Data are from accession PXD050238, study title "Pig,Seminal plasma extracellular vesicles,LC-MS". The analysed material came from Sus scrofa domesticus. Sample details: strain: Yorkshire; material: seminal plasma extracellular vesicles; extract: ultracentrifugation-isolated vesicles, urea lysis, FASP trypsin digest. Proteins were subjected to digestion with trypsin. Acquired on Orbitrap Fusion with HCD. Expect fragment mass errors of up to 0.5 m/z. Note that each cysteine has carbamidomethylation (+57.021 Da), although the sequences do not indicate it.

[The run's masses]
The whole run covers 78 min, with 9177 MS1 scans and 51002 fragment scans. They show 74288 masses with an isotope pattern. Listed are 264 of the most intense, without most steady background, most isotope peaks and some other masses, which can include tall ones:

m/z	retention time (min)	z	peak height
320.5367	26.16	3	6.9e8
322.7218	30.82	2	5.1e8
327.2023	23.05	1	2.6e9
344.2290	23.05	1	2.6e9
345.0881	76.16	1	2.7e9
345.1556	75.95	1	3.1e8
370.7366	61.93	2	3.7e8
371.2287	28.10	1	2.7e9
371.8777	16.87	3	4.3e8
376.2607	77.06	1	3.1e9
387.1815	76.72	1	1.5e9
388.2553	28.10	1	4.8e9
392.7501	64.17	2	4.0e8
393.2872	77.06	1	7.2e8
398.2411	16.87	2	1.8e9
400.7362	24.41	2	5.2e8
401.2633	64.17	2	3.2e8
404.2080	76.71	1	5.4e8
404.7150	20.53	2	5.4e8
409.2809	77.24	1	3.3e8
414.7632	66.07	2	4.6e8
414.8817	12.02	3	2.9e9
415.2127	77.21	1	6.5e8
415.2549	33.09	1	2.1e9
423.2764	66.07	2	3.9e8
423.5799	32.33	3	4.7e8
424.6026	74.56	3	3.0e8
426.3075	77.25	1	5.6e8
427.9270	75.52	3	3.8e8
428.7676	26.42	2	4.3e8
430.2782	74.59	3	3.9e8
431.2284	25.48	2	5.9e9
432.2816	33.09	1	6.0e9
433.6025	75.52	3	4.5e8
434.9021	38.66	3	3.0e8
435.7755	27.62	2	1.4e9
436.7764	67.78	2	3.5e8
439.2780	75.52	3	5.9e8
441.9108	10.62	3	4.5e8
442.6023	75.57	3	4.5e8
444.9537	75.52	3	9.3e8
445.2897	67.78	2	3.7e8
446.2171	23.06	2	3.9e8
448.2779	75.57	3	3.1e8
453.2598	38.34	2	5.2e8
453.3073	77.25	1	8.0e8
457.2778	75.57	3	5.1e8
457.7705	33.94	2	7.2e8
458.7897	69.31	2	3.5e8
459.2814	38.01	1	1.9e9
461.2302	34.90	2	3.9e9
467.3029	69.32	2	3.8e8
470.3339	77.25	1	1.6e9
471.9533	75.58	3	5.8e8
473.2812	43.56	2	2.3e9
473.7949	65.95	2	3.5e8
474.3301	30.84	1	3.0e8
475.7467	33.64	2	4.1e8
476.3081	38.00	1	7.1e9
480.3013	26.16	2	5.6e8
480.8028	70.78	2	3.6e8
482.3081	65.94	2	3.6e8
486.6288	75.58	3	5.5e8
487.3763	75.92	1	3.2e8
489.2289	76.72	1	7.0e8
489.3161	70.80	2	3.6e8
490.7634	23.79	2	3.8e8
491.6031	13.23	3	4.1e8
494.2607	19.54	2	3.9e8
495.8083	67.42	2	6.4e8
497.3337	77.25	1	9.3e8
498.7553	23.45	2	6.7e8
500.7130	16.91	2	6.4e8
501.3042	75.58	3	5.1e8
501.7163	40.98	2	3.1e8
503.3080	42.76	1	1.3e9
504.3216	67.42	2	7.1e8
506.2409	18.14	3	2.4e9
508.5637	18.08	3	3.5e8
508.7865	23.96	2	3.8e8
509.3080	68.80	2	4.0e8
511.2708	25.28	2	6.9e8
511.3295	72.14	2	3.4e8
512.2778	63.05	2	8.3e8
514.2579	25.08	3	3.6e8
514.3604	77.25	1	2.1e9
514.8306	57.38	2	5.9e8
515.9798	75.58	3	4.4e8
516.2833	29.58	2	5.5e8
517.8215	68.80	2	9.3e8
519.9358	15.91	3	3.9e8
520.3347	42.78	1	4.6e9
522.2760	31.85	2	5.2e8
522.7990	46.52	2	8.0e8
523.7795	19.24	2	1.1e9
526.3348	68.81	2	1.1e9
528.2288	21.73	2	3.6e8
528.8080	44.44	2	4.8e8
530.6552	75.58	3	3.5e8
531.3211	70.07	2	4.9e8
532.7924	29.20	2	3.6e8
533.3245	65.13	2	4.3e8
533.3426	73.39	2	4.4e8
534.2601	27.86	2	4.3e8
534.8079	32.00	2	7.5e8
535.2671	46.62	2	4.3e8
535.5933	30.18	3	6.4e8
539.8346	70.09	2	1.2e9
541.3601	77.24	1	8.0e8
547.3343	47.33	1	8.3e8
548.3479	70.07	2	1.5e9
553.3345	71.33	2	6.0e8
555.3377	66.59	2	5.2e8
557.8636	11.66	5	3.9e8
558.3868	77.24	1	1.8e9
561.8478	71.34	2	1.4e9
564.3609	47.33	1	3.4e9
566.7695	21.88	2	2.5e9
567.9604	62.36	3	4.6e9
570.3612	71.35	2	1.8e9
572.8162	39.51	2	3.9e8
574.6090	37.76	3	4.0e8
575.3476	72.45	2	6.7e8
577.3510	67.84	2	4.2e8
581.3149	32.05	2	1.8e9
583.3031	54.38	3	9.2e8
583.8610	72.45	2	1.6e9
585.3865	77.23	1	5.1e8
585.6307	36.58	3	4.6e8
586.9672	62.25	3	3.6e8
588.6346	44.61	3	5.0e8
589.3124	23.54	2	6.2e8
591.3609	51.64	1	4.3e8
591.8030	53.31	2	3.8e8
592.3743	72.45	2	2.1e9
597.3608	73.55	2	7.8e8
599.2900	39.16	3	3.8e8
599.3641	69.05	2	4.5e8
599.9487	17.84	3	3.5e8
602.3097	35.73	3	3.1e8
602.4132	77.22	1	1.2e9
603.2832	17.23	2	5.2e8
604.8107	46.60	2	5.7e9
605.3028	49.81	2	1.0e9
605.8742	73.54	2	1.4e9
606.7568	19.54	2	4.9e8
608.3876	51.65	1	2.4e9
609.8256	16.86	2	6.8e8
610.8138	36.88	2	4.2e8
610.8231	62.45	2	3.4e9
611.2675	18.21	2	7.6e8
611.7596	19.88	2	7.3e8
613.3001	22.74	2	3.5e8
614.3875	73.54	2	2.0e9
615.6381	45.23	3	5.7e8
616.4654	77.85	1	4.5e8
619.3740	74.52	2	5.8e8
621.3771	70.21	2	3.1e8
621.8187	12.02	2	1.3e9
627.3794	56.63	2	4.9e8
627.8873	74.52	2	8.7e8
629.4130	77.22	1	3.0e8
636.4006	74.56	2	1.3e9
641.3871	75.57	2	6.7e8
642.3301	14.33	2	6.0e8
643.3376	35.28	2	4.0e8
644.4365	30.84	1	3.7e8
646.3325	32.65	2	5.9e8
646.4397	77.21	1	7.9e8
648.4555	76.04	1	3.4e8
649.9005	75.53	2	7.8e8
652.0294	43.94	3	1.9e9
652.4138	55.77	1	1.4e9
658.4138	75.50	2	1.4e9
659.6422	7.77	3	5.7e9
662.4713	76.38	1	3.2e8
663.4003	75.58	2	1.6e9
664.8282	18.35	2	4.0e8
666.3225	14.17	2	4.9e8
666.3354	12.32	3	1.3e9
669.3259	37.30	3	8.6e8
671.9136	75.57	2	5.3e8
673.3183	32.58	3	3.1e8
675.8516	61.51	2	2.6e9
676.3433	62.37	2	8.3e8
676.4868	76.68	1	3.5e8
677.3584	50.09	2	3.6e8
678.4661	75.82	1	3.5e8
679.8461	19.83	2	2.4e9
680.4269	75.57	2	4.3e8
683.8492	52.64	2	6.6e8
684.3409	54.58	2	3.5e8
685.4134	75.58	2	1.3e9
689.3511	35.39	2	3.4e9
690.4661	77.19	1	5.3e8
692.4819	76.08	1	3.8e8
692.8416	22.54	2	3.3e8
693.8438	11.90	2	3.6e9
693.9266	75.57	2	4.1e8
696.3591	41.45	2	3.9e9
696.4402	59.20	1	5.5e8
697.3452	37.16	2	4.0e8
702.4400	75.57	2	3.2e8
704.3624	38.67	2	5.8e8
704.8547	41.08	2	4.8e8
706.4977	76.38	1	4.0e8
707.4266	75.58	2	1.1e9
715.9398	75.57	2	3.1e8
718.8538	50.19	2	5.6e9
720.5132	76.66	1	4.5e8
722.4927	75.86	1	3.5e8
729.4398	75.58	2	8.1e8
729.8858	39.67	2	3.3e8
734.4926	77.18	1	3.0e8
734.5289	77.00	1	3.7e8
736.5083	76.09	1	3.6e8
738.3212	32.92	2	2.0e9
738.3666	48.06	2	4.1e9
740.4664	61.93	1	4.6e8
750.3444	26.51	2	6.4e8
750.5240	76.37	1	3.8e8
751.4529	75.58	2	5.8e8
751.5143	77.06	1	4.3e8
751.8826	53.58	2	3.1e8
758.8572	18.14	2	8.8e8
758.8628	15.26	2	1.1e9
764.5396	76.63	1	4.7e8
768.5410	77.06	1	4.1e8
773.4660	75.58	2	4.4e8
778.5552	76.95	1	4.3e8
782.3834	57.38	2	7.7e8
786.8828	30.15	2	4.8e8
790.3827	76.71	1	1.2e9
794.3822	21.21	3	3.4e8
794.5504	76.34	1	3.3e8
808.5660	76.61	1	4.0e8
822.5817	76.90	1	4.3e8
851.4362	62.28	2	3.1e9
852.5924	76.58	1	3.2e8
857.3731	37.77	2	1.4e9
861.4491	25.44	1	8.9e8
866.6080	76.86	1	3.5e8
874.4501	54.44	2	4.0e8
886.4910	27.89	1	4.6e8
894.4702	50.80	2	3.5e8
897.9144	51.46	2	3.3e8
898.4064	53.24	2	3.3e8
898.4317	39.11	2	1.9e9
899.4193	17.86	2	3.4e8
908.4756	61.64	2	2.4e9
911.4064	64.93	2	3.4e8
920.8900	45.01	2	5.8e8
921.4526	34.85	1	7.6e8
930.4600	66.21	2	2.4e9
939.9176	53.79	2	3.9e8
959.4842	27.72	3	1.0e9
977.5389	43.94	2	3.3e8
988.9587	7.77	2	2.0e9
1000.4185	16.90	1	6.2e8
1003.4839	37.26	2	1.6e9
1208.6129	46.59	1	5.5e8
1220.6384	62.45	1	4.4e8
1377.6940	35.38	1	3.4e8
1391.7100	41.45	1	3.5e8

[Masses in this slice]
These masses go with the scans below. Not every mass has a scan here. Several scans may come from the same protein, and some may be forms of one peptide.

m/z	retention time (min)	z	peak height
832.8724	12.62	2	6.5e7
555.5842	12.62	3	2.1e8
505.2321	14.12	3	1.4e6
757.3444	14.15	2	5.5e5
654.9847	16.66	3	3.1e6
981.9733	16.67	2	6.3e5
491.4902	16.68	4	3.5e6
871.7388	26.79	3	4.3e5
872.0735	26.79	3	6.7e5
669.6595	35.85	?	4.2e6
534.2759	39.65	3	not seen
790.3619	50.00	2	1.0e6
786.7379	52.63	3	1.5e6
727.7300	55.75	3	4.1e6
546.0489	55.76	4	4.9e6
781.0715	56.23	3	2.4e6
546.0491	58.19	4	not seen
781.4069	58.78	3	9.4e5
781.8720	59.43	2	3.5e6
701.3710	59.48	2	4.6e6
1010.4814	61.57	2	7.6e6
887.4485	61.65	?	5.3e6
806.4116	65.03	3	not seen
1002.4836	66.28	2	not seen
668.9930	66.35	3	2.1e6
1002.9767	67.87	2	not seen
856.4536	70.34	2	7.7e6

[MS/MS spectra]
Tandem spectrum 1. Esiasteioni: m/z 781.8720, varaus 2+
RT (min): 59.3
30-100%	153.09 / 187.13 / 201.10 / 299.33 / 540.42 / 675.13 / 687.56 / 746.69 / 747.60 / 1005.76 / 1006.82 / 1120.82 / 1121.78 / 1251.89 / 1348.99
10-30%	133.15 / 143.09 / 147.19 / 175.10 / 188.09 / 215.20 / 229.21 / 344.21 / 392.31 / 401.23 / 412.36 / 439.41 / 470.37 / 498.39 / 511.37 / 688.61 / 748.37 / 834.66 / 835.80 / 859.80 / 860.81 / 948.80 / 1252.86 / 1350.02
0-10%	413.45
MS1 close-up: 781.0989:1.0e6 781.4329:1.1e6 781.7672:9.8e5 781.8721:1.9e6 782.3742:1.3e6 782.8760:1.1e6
Assignments: {"175.10": "y1", "439.41": "y3", "540.42": "y4", "687.56": "y5", "834.66": "y6", "948.80": "y7", "1005.76": "y8", "1120.82": "y9", "1251.89": "y10", "1348.99": "y11", "675.13": "y11(2+)", "215.20": "b2", "859.80": "b8-NH3", "688.61": "y5 13C", "835.80": "y6 13C", "1006.82": "y8 13C", "1121.78": "y9 13C", "1252.86": "y10 13C", "1350.02": "y11 13C"}
Ranked matches:
1. TIPMDGNFFTYTR, 99%

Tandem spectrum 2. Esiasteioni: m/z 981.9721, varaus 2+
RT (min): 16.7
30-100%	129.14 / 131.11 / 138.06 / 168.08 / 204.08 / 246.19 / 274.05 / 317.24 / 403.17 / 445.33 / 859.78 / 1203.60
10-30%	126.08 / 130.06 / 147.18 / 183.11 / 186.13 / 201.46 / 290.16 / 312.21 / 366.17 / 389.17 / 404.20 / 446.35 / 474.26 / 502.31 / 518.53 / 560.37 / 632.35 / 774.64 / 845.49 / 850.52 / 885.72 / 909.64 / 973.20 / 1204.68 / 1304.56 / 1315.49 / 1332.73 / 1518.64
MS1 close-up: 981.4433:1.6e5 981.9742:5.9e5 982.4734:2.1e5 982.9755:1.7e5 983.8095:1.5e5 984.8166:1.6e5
Assignments: {"147.18": "y1", "317.24": "y3", "445.33": "y4", "560.37": "y5", "774.64": "y7", "1203.60": "y11", "1332.73": "y12", "845.49": "y15(2+)", "274.05": "b2", "403.17": "b3", "502.31": "b4", "1304.56": "b11", "1518.64": "b13", "129.14": "y1-H2O", "474.26": "a4", "246.19": "y2 or a2", "973.20": "precursor-H2O(2+)", "404.20": "b3 13C", "1204.68": "y11 13C"}
Ranked matches:
1. LCEVEEGDKEDVDKAVK, 99%

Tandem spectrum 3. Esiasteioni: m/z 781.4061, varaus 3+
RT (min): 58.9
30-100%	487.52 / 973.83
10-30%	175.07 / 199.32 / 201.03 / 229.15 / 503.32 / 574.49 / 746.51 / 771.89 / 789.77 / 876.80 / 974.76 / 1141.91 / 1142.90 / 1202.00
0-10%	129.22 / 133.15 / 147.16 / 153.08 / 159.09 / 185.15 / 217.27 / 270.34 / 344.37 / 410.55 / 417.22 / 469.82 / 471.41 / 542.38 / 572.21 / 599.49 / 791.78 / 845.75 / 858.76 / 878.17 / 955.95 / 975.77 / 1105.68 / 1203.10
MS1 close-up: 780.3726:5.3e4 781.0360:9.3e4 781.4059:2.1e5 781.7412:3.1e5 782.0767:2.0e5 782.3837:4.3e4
Assignments: {"574.49": "y6", "789.77": "y8", "876.80": "y9", "1202.00": "y12", "771.89": "b6", "858.76": "b7", "1141.91": "b10", "410.55": "b3-H2O", "487.52": "b8(2+) or y10(2+)", "973.83": "y10 or b8", "1142.90": "b10 13C", "1203.10": "y12 13C"}
Ranked matches:
1. KLWPFVSDPAPMPSSQAAVSAR, 90%

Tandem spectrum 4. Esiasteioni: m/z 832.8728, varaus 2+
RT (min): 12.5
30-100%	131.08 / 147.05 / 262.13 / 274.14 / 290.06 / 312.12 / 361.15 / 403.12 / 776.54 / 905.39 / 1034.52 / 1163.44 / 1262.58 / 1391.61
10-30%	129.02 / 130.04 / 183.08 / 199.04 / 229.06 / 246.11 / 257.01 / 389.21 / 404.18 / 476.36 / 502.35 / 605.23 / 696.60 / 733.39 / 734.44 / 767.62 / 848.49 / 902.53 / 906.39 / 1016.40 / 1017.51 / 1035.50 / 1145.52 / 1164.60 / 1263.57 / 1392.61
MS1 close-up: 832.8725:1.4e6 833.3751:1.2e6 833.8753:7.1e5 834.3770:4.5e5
Relative to scan 2, the neutral mass is about 298.20 Da lighter. The peaks in common include that scan's b2, b3, b4 and y1. Moved by the same mass, divided by the ion's charge: that scan's y5 to 262.13 (y2 here), y7 to 476.36 (y4 here), y11 to 905.39 (y8 here), y12 to 1034.52 (y9 here), y15(2+) to 696.60 (y12(2+) here).
Assignments: {"147.05": "y1", "262.13": "y2", "361.15": "y3", "476.36": "y4", "605.23": "y5", "733.39": "y6", "848.49": "y7", "905.39": "y8", "1034.52": "y9", "1163.44": "y10", "1262.58": "y11", "1391.61": "y12", "696.60": "y12(2+)", "776.54": "y13(2+)", "274.14": "b2", "403.12": "b3", "502.35": "b4", "129.02": "y1-H2O", "130.04": "y1-NH3", "1016.40": "y9-H2O", "1017.51": "y9-NH3", "1145.52": "y10-H2O", "246.11": "a2", "404.18": "b3 13C", "734.44": "y6 13C", "906.39": "y8 13C", "1035.50": "y9 13C", "1164.60": "y10 13C", "1263.57": "y11 13C", "1392.61": "y12 13C"}
Ranked matches:
1. LCEVEEGDKEDVDK, 99%

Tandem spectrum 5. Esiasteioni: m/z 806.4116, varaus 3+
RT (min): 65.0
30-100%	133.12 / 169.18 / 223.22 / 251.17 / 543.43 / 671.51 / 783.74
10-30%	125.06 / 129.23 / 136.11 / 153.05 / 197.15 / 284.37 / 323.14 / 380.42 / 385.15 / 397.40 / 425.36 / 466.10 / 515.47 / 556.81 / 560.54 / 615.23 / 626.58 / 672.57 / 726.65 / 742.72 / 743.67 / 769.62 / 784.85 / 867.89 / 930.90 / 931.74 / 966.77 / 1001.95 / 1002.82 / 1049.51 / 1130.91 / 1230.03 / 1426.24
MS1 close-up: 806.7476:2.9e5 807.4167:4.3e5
Assignments: {"284.37": "y2", "397.40": "y3", "726.65": "y6", "783.74": "y7", "930.90": "y8", "466.10": "y8(2+)", "1001.95": "y9", "1130.91": "y10", "1230.03": "y11", "1426.24": "y13", "251.17": "b2", "380.42": "y3-NH3", "515.47": "b6-H2O", "223.22": "a2", "784.85": "y7 13C", "931.74": "y8 13C", "1002.82": "y9 13C"}
Ranked matches:
1. SYAPGGPAYQPVVEAFGTDILHK, 90%

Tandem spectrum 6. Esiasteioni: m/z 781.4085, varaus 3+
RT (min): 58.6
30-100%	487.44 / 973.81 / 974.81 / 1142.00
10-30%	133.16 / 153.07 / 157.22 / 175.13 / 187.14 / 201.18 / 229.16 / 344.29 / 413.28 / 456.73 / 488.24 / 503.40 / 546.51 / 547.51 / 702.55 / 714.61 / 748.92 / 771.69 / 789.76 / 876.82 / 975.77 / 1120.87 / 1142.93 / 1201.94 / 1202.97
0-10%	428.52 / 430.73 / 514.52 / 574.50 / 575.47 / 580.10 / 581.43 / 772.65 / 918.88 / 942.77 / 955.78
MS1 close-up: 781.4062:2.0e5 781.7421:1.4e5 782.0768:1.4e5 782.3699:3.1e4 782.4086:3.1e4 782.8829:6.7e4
Same precursor as scan 3 and at about the same time. The peaks in common include scan 3's b6, b10, y6, y8, y9 and y12.
Assignments: {"503.40": "y5", "574.50": "y6", "702.55": "y7", "789.76": "y8", "876.82": "y9", "1201.94": "y12", "428.52": "b3", "771.69": "b6", "1142.00": "b10", "487.44": "b8(2+) or y10(2+)", "955.78": "b8-H2O or y10-H2O", "973.81": "y10 or b8", "1142.93": "b10 13C", "1202.97": "y12 13C"}
Ranked matches:
1. KLWPFVSDPAPMPSSQAAVSAR, 99%

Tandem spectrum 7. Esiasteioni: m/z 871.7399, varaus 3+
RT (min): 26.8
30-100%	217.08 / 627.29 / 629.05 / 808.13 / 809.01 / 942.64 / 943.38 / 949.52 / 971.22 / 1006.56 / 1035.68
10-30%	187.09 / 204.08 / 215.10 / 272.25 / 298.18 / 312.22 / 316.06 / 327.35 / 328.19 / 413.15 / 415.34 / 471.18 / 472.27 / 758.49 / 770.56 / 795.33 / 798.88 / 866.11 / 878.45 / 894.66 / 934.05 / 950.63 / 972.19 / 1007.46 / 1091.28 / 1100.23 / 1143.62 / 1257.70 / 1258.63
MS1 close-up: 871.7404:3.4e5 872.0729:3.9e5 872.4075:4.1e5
Assignments: {"272.25": "y2", "471.18": "y5", "627.29": "y7", "949.52": "y11", "1006.56": "y12", "808.13": "y19(2+)", "942.64": "y22(2+)", "971.22": "y23(2+)", "1035.68": "y24(2+)", "1100.23": "y25(2+)", "215.10": "b2", "415.34": "b4", "770.56": "y18-H2O(2+)", "798.88": "y19-H2O(2+)", "187.09": "a2", "629.05": "y22(3+) or y15(2+)", "795.33": "y9 or b17-H2O(2+)", "1143.62": "y13 or y26(2+)", "1257.70": "y15 or y28(2+)", "950.63": "y11 13C", "1007.46": "y12 13C"}
Ranked matches:
1. VDLSEEGPGDGGQDGGHGPGPAGVGAAPR, 99%

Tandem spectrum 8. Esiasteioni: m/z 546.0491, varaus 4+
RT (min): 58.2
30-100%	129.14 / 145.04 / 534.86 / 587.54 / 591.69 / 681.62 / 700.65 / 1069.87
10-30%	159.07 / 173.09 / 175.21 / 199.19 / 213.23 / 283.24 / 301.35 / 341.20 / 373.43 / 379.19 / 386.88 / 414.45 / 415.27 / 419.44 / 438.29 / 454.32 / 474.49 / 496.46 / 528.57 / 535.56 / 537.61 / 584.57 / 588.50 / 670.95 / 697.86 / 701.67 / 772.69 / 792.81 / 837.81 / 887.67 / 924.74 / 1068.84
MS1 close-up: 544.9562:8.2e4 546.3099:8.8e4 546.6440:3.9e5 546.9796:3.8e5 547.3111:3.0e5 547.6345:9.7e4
Assignments: {"175.21": "y1", "373.43": "y3", "474.49": "y4", "587.54": "y5", "700.65": "y6", "837.81": "y7", "419.44": "y7(2+)", "924.74": "y8", "1068.84": "y10", "534.86": "y10(2+)", "591.69": "y11(2+)", "697.86": "y13(2+)", "887.67": "b8", "588.50": "y5 13C", "701.67": "y6 13C"}
Ranked matches:
1. ATDGKWEVLIGSSHILTPTR, 99%

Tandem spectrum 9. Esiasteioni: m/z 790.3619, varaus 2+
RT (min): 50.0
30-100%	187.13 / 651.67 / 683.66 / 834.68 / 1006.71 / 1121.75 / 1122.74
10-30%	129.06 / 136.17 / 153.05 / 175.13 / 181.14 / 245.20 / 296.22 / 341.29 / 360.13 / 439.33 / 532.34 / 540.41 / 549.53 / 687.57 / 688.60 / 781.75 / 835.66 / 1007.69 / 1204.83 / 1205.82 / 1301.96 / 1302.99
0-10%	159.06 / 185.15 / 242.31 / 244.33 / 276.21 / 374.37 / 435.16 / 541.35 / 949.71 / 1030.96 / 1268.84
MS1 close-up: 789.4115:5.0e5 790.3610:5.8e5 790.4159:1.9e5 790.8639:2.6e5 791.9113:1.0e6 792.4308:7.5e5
Against scan 1, this peptide measures about 16.98 Da heavier. Recurring here: that scan's y1, y3, y4, y5 and y6. Shifted by that mass, divided by the ion's charge: scan 1's y10 to 1268.84, y11(2+) to 683.66.
Assignments: {"175.13": "y1", "276.21": "y2", "439.33": "y3", "540.41": "y4", "687.57": "y5", "834.68": "y6", "949.71": "y7", "1006.71": "y8", "1121.75": "y9", "1268.84": "y10", "683.66": "y11(2+)", "187.13": "a2", "781.75": "precursor-H2O(2+)", "136.17": "Imm-Y", "541.35": "y4 13C", "688.60": "y5 13C", "835.66": "y6 13C", "1007.69": "y8 13C", "1122.74": "y9 13C"}
Ranked matches:
1. TIPM(ox)DGN(deam)FFTYTR, 95%

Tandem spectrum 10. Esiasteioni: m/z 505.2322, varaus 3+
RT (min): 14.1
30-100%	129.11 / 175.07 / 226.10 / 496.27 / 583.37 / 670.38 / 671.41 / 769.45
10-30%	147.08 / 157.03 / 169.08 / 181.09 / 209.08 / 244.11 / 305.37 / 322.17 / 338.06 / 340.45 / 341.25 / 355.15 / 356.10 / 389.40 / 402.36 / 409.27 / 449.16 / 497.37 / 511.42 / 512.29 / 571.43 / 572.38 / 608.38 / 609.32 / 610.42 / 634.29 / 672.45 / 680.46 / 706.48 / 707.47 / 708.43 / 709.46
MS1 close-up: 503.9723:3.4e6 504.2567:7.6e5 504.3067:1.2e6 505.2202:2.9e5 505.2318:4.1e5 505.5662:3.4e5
Assignments: {"175.07": "y1", "322.17": "y2", "409.27": "y3", "496.27": "y4", "583.37": "y5", "769.45": "y7", "449.16": "y8(2+)", "571.43": "y10(2+)", "244.11": "b2", "226.10": "b2-H2O", "355.15": "b3-H2O", "670.38": "y6 or b12(2+)", "497.37": "y4 13C"}
Ranked matches:
1. ENEEDKVSSSSFR, 99%

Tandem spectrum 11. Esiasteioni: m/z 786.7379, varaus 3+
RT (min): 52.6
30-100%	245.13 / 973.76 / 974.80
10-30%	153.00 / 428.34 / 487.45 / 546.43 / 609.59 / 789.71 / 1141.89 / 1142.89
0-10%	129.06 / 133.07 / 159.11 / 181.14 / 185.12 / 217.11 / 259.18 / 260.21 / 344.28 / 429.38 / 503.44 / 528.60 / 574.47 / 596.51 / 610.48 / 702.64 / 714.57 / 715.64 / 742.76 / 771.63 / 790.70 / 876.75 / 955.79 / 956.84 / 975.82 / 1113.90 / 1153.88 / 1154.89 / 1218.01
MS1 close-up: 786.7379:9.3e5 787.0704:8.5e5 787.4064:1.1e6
Relative to scan 6, the neutral mass is about 15.99 Da heavier. Shared peaks include that scan's b3, b10, y5, y6, y7, y8 and y9. Moved by the same mass: that scan's y12 to 1218.01.
Assignments: {"217.11": "y4(2+)", "503.44": "y5", "574.47": "y6", "702.64": "y7", "789.71": "y8", "876.75": "y9", "1218.01": "y12", "609.59": "y12(2+)", "428.34": "b3", "1141.89": "b10", "1113.90": "a10", "487.45": "b8(2+) or y10(2+)", "771.63": "b6 or y8-H2O", "973.76": "y10 or b8", "429.38": "b3 13C", "790.70": "y8 13C", "1142.89": "b10 13C"}
Ranked matches:
1. KLWPFVSDPAPM(ox)PSSQAAVSAR, 99%

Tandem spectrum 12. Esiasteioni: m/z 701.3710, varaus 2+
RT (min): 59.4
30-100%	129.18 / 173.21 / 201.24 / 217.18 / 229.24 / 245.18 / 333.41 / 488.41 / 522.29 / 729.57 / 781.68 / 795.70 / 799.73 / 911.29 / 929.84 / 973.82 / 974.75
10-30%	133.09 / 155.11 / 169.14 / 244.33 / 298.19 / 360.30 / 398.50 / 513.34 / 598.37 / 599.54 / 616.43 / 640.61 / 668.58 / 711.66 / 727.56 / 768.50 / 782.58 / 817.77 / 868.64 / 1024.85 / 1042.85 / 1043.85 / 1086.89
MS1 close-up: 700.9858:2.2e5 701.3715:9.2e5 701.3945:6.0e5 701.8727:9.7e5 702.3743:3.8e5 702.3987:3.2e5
Assignments: {"229.24": "y2", "1042.85": "y9", "522.29": "y9(2+)", "245.18": "b2", "360.30": "b3", "488.41": "b4", "616.43": "b5", "729.57": "b6", "973.82": "b8", "1086.89": "b9", "768.50": "y7-H2O", "1024.85": "y9-H2O", "598.37": "b5-H2O", "711.66": "b6-H2O", "217.18": "a2", "974.75": "b8 13C"}
Ranked matches:
1. MLDQKLEDISLP, 99%

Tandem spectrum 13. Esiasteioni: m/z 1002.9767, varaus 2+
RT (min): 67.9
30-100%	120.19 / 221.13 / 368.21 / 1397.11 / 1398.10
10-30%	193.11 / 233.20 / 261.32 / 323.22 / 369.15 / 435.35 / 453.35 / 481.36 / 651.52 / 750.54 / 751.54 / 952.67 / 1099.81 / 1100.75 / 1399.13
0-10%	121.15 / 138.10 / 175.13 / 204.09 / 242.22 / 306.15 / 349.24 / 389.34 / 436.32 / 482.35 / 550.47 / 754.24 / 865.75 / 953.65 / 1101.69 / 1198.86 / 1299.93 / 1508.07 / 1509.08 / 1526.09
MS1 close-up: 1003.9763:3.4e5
Assignments: {"175.13": "y1", "306.15": "y2", "435.35": "y3", "550.47": "y4", "651.52": "y5", "750.54": "y6", "865.75": "y7", "952.67": "y8", "1099.81": "y9", "1198.86": "y10", "1299.93": "y11", "1397.11": "y12", "221.13": "b2", "368.21": "b3", "481.36": "b4", "754.24": "y13-H2O(2+)", "193.11": "a2", "453.35": "a4", "120.19": "Imm-F", "369.15": "b3 13C", "436.32": "y3 13C", "482.35": "b4 13C", "953.65": "y8 13C", "1100.75": "y9 13C", "1398.10": "y12 13C"}
Ranked matches:
1. GYFIQPTVFSN(deam)VTDEMR, 98%

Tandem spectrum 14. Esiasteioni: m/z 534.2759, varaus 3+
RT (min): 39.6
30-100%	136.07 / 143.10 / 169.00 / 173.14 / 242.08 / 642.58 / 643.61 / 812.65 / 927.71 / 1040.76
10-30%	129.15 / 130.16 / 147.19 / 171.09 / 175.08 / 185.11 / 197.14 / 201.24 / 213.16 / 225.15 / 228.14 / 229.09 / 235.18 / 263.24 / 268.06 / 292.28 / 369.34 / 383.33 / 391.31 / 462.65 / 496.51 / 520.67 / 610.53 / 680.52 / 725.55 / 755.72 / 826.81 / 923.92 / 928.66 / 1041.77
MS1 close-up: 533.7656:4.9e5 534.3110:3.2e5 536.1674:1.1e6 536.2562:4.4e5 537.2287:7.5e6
Assignments: {"175.08": "y1", "369.34": "y3", "242.08": "y4(2+)", "610.53": "y5", "725.55": "y6", "812.65": "y7", "927.71": "y8", "1040.76": "y9", "171.09": "b2", "228.14": "b3", "496.51": "b10(2+)", "143.10": "a2", "136.07": "Imm-Y", "928.66": "y8 13C", "1041.77": "y9 13C"}
Ranked matches:
1. GLGAYVIDSDQLGHR, 99%

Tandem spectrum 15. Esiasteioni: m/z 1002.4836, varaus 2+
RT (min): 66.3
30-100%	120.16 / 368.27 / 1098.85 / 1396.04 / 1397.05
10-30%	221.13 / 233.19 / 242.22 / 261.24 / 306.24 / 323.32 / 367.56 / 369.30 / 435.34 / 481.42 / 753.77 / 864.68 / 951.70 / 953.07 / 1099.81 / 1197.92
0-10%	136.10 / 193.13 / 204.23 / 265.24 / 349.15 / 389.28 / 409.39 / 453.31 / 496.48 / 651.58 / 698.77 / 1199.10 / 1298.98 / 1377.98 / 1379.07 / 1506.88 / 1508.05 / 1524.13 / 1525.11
Compared with scan 13, this peptide measures about 0.99 Da lighter. Recurring here: that scan's b2, b3, b4, y2, y3 and y5.
Assignments: {"306.24": "y2", "435.34": "y3", "651.58": "y5", "864.68": "y7", "951.70": "y8", "1098.85": "y9", "1197.92": "y10", "1298.98": "y11", "1396.04": "y12", "698.77": "y12(2+)", "1524.13": "y13", "221.13": "b2", "368.27": "b3", "481.42": "b4", "1377.98": "y12-H2O", "1506.88": "y13-NH3", "753.77": "y13-H2O(2+)", "204.23": "b2-NH3", "193.13": "a2", "453.31": "a4", "120.16": "Imm-F", "136.10": "Imm-Y", "369.30": "b3 13C", "1099.81": "y9 13C", "1199.10": "y10 13C", "1379.07": "y12-H2O 13C", "1397.05": "y12 13C", "1508.05": "y13-NH3 13C", "1525.11": "y13 13C"}
Ranked matches:
1. GYFIQPTVFSNVTDEMR, 99%

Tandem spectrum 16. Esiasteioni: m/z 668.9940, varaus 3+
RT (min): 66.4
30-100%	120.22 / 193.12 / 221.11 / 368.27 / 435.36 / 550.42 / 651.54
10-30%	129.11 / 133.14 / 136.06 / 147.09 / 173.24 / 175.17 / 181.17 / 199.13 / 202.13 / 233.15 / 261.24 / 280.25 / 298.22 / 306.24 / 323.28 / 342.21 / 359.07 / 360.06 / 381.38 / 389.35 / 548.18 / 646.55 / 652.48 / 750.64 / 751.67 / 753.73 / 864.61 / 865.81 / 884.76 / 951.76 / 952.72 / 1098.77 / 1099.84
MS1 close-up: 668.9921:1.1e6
Assignments: {"175.17": "y1", "306.24": "y2", "435.36": "y3", "550.42": "y4", "651.54": "y5", "750.64": "y6", "864.61": "y7", "951.76": "y8", "1098.77": "y9", "221.11": "b2", "368.27": "b3", "753.73": "y13-H2O(2+)", "193.12": "a2", "120.22": "Imm-F", "136.06": "Imm-Y", "652.48": "y5 13C", "751.67": "y6 13C", "1099.84": "y9 13C"}
Ranked matches:
1. GYFIQPTVFSNVTDEMR as its M+1 isotope, 99%

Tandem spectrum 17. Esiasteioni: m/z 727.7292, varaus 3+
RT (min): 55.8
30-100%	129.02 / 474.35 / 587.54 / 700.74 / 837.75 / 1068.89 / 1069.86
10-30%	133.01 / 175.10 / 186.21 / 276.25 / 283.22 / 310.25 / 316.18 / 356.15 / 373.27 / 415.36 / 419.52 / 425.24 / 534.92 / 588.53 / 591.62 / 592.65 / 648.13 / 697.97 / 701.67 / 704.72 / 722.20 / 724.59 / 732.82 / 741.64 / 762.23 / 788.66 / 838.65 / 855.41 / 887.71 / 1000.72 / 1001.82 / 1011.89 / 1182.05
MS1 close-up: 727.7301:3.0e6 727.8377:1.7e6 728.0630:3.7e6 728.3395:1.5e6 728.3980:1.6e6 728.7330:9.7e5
Same neutral mass as scan 8, in a different charge state, but 2 min earlier. Recurring here: scan 8's y4, y5, y6, y7, y7(2+), y10, y10(2+) and y11(2+).
Assignments: {"276.25": "y2", "373.27": "y3", "474.35": "y4", "587.54": "y5", "700.74": "y6", "837.75": "y7", "419.52": "y7(2+)", "1011.89": "y9", "1068.89": "y10", "534.92": "y10(2+)", "1182.05": "y11", "591.62": "y11(2+)", "648.13": "y12(2+)", "762.23": "y14(2+)", "855.41": "y15(2+)", "788.66": "b7", "887.71": "b8", "1000.72": "b9", "741.64": "b14(2+)", "732.82": "b14-H2O(2+)", "722.20": "precursor-H2O(3+)", "588.53": "y5 13C", "701.67": "y6 13C", "838.65": "y7 13C", "1069.86": "y10 13C"}
Ranked matches:
1. ATDGKWEVLIGSSHILTPTR, 99%

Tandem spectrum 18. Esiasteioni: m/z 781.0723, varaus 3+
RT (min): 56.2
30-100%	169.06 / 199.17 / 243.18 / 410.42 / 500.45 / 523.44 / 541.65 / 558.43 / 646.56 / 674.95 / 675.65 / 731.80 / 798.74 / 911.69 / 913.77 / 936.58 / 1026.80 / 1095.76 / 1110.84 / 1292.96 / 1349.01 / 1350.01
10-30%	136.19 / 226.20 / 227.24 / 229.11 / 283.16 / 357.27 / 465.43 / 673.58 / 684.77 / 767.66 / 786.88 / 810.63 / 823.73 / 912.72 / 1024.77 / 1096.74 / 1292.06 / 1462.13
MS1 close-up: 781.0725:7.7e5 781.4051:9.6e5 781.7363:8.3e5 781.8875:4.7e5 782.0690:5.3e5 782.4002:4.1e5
Assignments: {"558.43": "y4", "673.58": "y5", "810.63": "y6", "911.69": "y7", "1024.77": "y8", "1095.76": "y9", "1292.06": "y11", "646.56": "y11(2+)", "1349.01": "y12", "674.95": "y12(2+)", "1462.13": "y13", "731.80": "y13(2+)", "229.11": "b2", "357.27": "b3", "786.88": "y14-H2O(2+)", "136.19": "Imm-Y", "912.72": "y7 13C", "1096.74": "y9 13C", "1350.01": "y12 13C"}
Ranked matches:
1. LDQNPALQIGPVAITHDGYYR, 99%

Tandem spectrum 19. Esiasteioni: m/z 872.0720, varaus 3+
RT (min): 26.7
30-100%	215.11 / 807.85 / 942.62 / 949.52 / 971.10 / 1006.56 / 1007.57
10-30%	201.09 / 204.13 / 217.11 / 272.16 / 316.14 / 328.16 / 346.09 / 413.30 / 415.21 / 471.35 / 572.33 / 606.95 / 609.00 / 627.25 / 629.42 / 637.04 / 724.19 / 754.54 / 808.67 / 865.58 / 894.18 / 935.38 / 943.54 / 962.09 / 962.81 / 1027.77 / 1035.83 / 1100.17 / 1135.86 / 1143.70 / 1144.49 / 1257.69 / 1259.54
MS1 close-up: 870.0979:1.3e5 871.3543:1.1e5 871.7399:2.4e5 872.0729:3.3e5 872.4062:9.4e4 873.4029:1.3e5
Assignments: {"272.16": "y2", "471.35": "y5", "627.25": "y7", "949.52": "y11", "1006.56": "y12", "572.33": "y13(2+)", "629.42": "y15(2+)", "807.85": "y19(2+)", "865.58": "y20(2+)", "894.18": "y21(2+)", "942.62": "y22(2+)", "971.10": "y23(2+)", "1035.83": "y24(2+)", "1100.17": "y25(2+)", "215.11": "b2", "328.16": "b3", "415.21": "b4", "1135.86": "b26(2+)", "962.09": "y23-H2O(2+)", "1143.70": "y13 or y26(2+)", "1257.69": "y15 or y28(2+)", "1007.57": "y12 13C"}
Ranked matches:
1. VDLSEEGPGDGGQDGGHGPGPAGVGAAPR as its M+1 isotope, 99%

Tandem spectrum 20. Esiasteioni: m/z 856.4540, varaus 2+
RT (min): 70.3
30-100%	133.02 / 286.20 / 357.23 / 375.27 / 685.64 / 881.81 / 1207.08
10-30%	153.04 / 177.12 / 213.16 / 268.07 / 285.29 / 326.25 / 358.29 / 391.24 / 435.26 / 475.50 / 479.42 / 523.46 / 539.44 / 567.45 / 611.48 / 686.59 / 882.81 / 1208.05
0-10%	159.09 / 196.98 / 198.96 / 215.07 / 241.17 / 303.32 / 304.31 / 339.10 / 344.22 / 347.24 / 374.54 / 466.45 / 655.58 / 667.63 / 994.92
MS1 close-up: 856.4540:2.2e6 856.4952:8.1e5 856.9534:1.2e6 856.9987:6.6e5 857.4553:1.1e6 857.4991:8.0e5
Assignments: {"374.54": "y3", "475.50": "y4", "685.64": "y6", "881.81": "y8", "994.92": "y9", "1207.08": "y11", "304.31": "b3", "375.27": "b4", "667.63": "y6-H2O", "286.20": "b3-H2O", "357.23": "b4-H2O", "347.24": "a4", "358.29": "b4-H2O 13C", "686.59": "y6 13C", "882.81": "y8 13C", "1208.05": "y11 13C"}
Ranked matches:
1. (ac)-SSSAMPDIPVPLTNLK, 99%

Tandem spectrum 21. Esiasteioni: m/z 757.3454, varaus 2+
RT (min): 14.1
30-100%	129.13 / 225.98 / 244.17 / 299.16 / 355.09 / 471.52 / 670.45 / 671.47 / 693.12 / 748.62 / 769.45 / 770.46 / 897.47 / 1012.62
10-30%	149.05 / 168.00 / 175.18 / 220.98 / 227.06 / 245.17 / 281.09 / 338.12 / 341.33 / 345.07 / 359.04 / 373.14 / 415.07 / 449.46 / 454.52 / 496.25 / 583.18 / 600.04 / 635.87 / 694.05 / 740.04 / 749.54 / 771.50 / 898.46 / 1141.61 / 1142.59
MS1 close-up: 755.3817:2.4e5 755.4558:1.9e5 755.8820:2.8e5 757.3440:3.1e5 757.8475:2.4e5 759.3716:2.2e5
The same neutral mass as scan 10, in a different charge state and at about the same time. The peaks in common include scan 10's b2, y1, y4, y7 and y8(2+).
Assignments: {"175.18": "y1", "496.25": "y4", "670.45": "y6", "769.45": "y7", "897.47": "y8", "449.46": "y8(2+)", "1012.62": "y9", "1141.61": "y10", "635.87": "y11(2+)", "693.12": "y12(2+)", "244.17": "b2", "373.14": "b3", "355.09": "b3-H2O", "345.07": "a3", "748.62": "precursor-H2O(2+)", "671.47": "y6 13C", "770.46": "y7 13C", "1142.59": "y10 13C"}
Ranked matches:
1. ENEEDKVSSSSFR, 99%

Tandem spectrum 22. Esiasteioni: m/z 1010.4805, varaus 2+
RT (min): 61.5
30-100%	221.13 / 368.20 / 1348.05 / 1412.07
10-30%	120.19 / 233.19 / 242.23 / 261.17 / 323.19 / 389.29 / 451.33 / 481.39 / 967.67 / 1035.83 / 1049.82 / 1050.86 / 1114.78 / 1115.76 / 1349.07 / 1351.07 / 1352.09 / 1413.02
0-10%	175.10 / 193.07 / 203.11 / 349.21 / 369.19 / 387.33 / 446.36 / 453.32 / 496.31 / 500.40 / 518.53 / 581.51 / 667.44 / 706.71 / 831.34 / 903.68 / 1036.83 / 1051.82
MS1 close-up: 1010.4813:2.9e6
Against scan 15, this peptide measures about 15.99 Da heavier. Recurring here: scan 15's b2, b3 and b4. Moved by the same mass: that scan's y3 to 451.33, y5 to 667.44, y8 to 967.67, y9 to 1114.78, y12 to 1412.07.
Assignments: {"175.10": "y1", "451.33": "y3", "667.44": "y5", "967.67": "y8", "1114.78": "y9", "1412.07": "y12", "221.13": "b2", "368.20": "b3", "481.39": "b4", "203.11": "b2-H2O", "1035.83": "b9-H2O", "193.07": "a2", "453.32": "a4", "581.51": "a5", "120.19": "Imm-F", "369.19": "b3 13C", "1036.83": "b9-H2O 13C", "1115.76": "y9 13C", "1413.02": "y12 13C"}
Ranked matches:
1. GYFIQPTVFSNVTDEM(ox)R, 99%

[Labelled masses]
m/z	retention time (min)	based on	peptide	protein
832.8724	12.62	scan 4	LCEVEEGDKEDVDK	ALDH1A1
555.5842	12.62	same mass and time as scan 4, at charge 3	LCEVEEGDKEDVDK	ALDH1A1
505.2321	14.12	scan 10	ENEEDKVSSSSFR	COASY
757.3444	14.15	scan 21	ENEEDKVSSSSFR	COASY
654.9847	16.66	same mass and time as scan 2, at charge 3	LCEVEEGDKEDVDKAVK	ALDH1A1
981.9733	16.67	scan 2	LCEVEEGDKEDVDKAVK	ALDH1A1
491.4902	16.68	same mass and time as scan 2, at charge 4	LCEVEEGDKEDVDKAVK	ALDH1A1
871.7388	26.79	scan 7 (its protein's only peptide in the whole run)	VDLSEEGPGDGGQDGGHGPGPAGVGAAPR	RAB20 (rests on one peptide)
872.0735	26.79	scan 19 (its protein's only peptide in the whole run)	VDLSEEGPGDGGQDGGHGPGPAGVGAAPR as its M+1 isotope	RAB20 (rests on one peptide)
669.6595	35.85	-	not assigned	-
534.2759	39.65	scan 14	GLGAYVIDSDQLGHR	COASY
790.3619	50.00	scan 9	TIPM(ox)DGN(deam)FFTYTR	ALDH1A1
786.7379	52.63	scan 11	KLWPFVSDPAPM(ox)PSSQAAVSAR	Syntaxin-binding protein 1 (A0A480K7E6)
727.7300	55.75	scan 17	ATDGKWEVLIGSSHILTPTR	Syntaxin-binding protein 1 (A0A480K7E6)
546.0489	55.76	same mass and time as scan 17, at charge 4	ATDGKWEVLIGSSHILTPTR	Syntaxin-binding protein 1 (A0A480K7E6)
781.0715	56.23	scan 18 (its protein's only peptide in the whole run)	LDQNPALQIGPVAITHDGYYR	CD200R1L (rests on one peptide)
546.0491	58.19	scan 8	ATDGKWEVLIGSSHILTPTR	Syntaxin-binding protein 1 (A0A480K7E6)
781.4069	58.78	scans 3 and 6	KLWPFVSDPAPMPSSQAAVSAR	Syntaxin-binding protein 1 (A0A480K7E6)
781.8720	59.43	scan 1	TIPMDGNFFTYTR	ALDH1A1
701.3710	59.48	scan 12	MLDQKLEDISLP	Syntaxin-binding protein 1 (A0A480K7E6)
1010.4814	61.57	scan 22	GYFIQPTVFSNVTDEM(ox)R	ALDH1A1
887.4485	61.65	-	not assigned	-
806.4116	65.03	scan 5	SYAPGGPAYQPVVEAFGTDILHK	COASY
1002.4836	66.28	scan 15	GYFIQPTVFSNVTDEMR	ALDH1A1
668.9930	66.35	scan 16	GYFIQPTVFSNVTDEMR as its M+1 isotope	ALDH1A1
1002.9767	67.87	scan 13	GYFIQPTVFSN(deam)VTDEMR	ALDH1A1
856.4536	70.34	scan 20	(ac)-SSSAMPDIPVPLTNLK	ALDH1A1

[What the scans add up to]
- Scans 1, 2, 4, 9, 13, 15, 16, 20 and 22: 5 peptides of Aldehyde dehydrogenase 1A1 (ALDH1A1, I3LRS5). These scans cover residues 2-17, 49-65, 144-156 and 379-395 of its 501 residues.
- Scans 3, 6, 8, 11, 12 and 17: 3 peptides of Syntaxin-binding protein 1 (A0A480K7E6). These scans cover residues 509-530, 571-590 and 597-608 of its 608 residues.
- Scans 5, 10, 14 and 21: 3 peptides of Bifunctional coenzyme A synthase (COASY, Q8MIR4). These scans cover residues 324-336 and 379-416 of its 562 residues.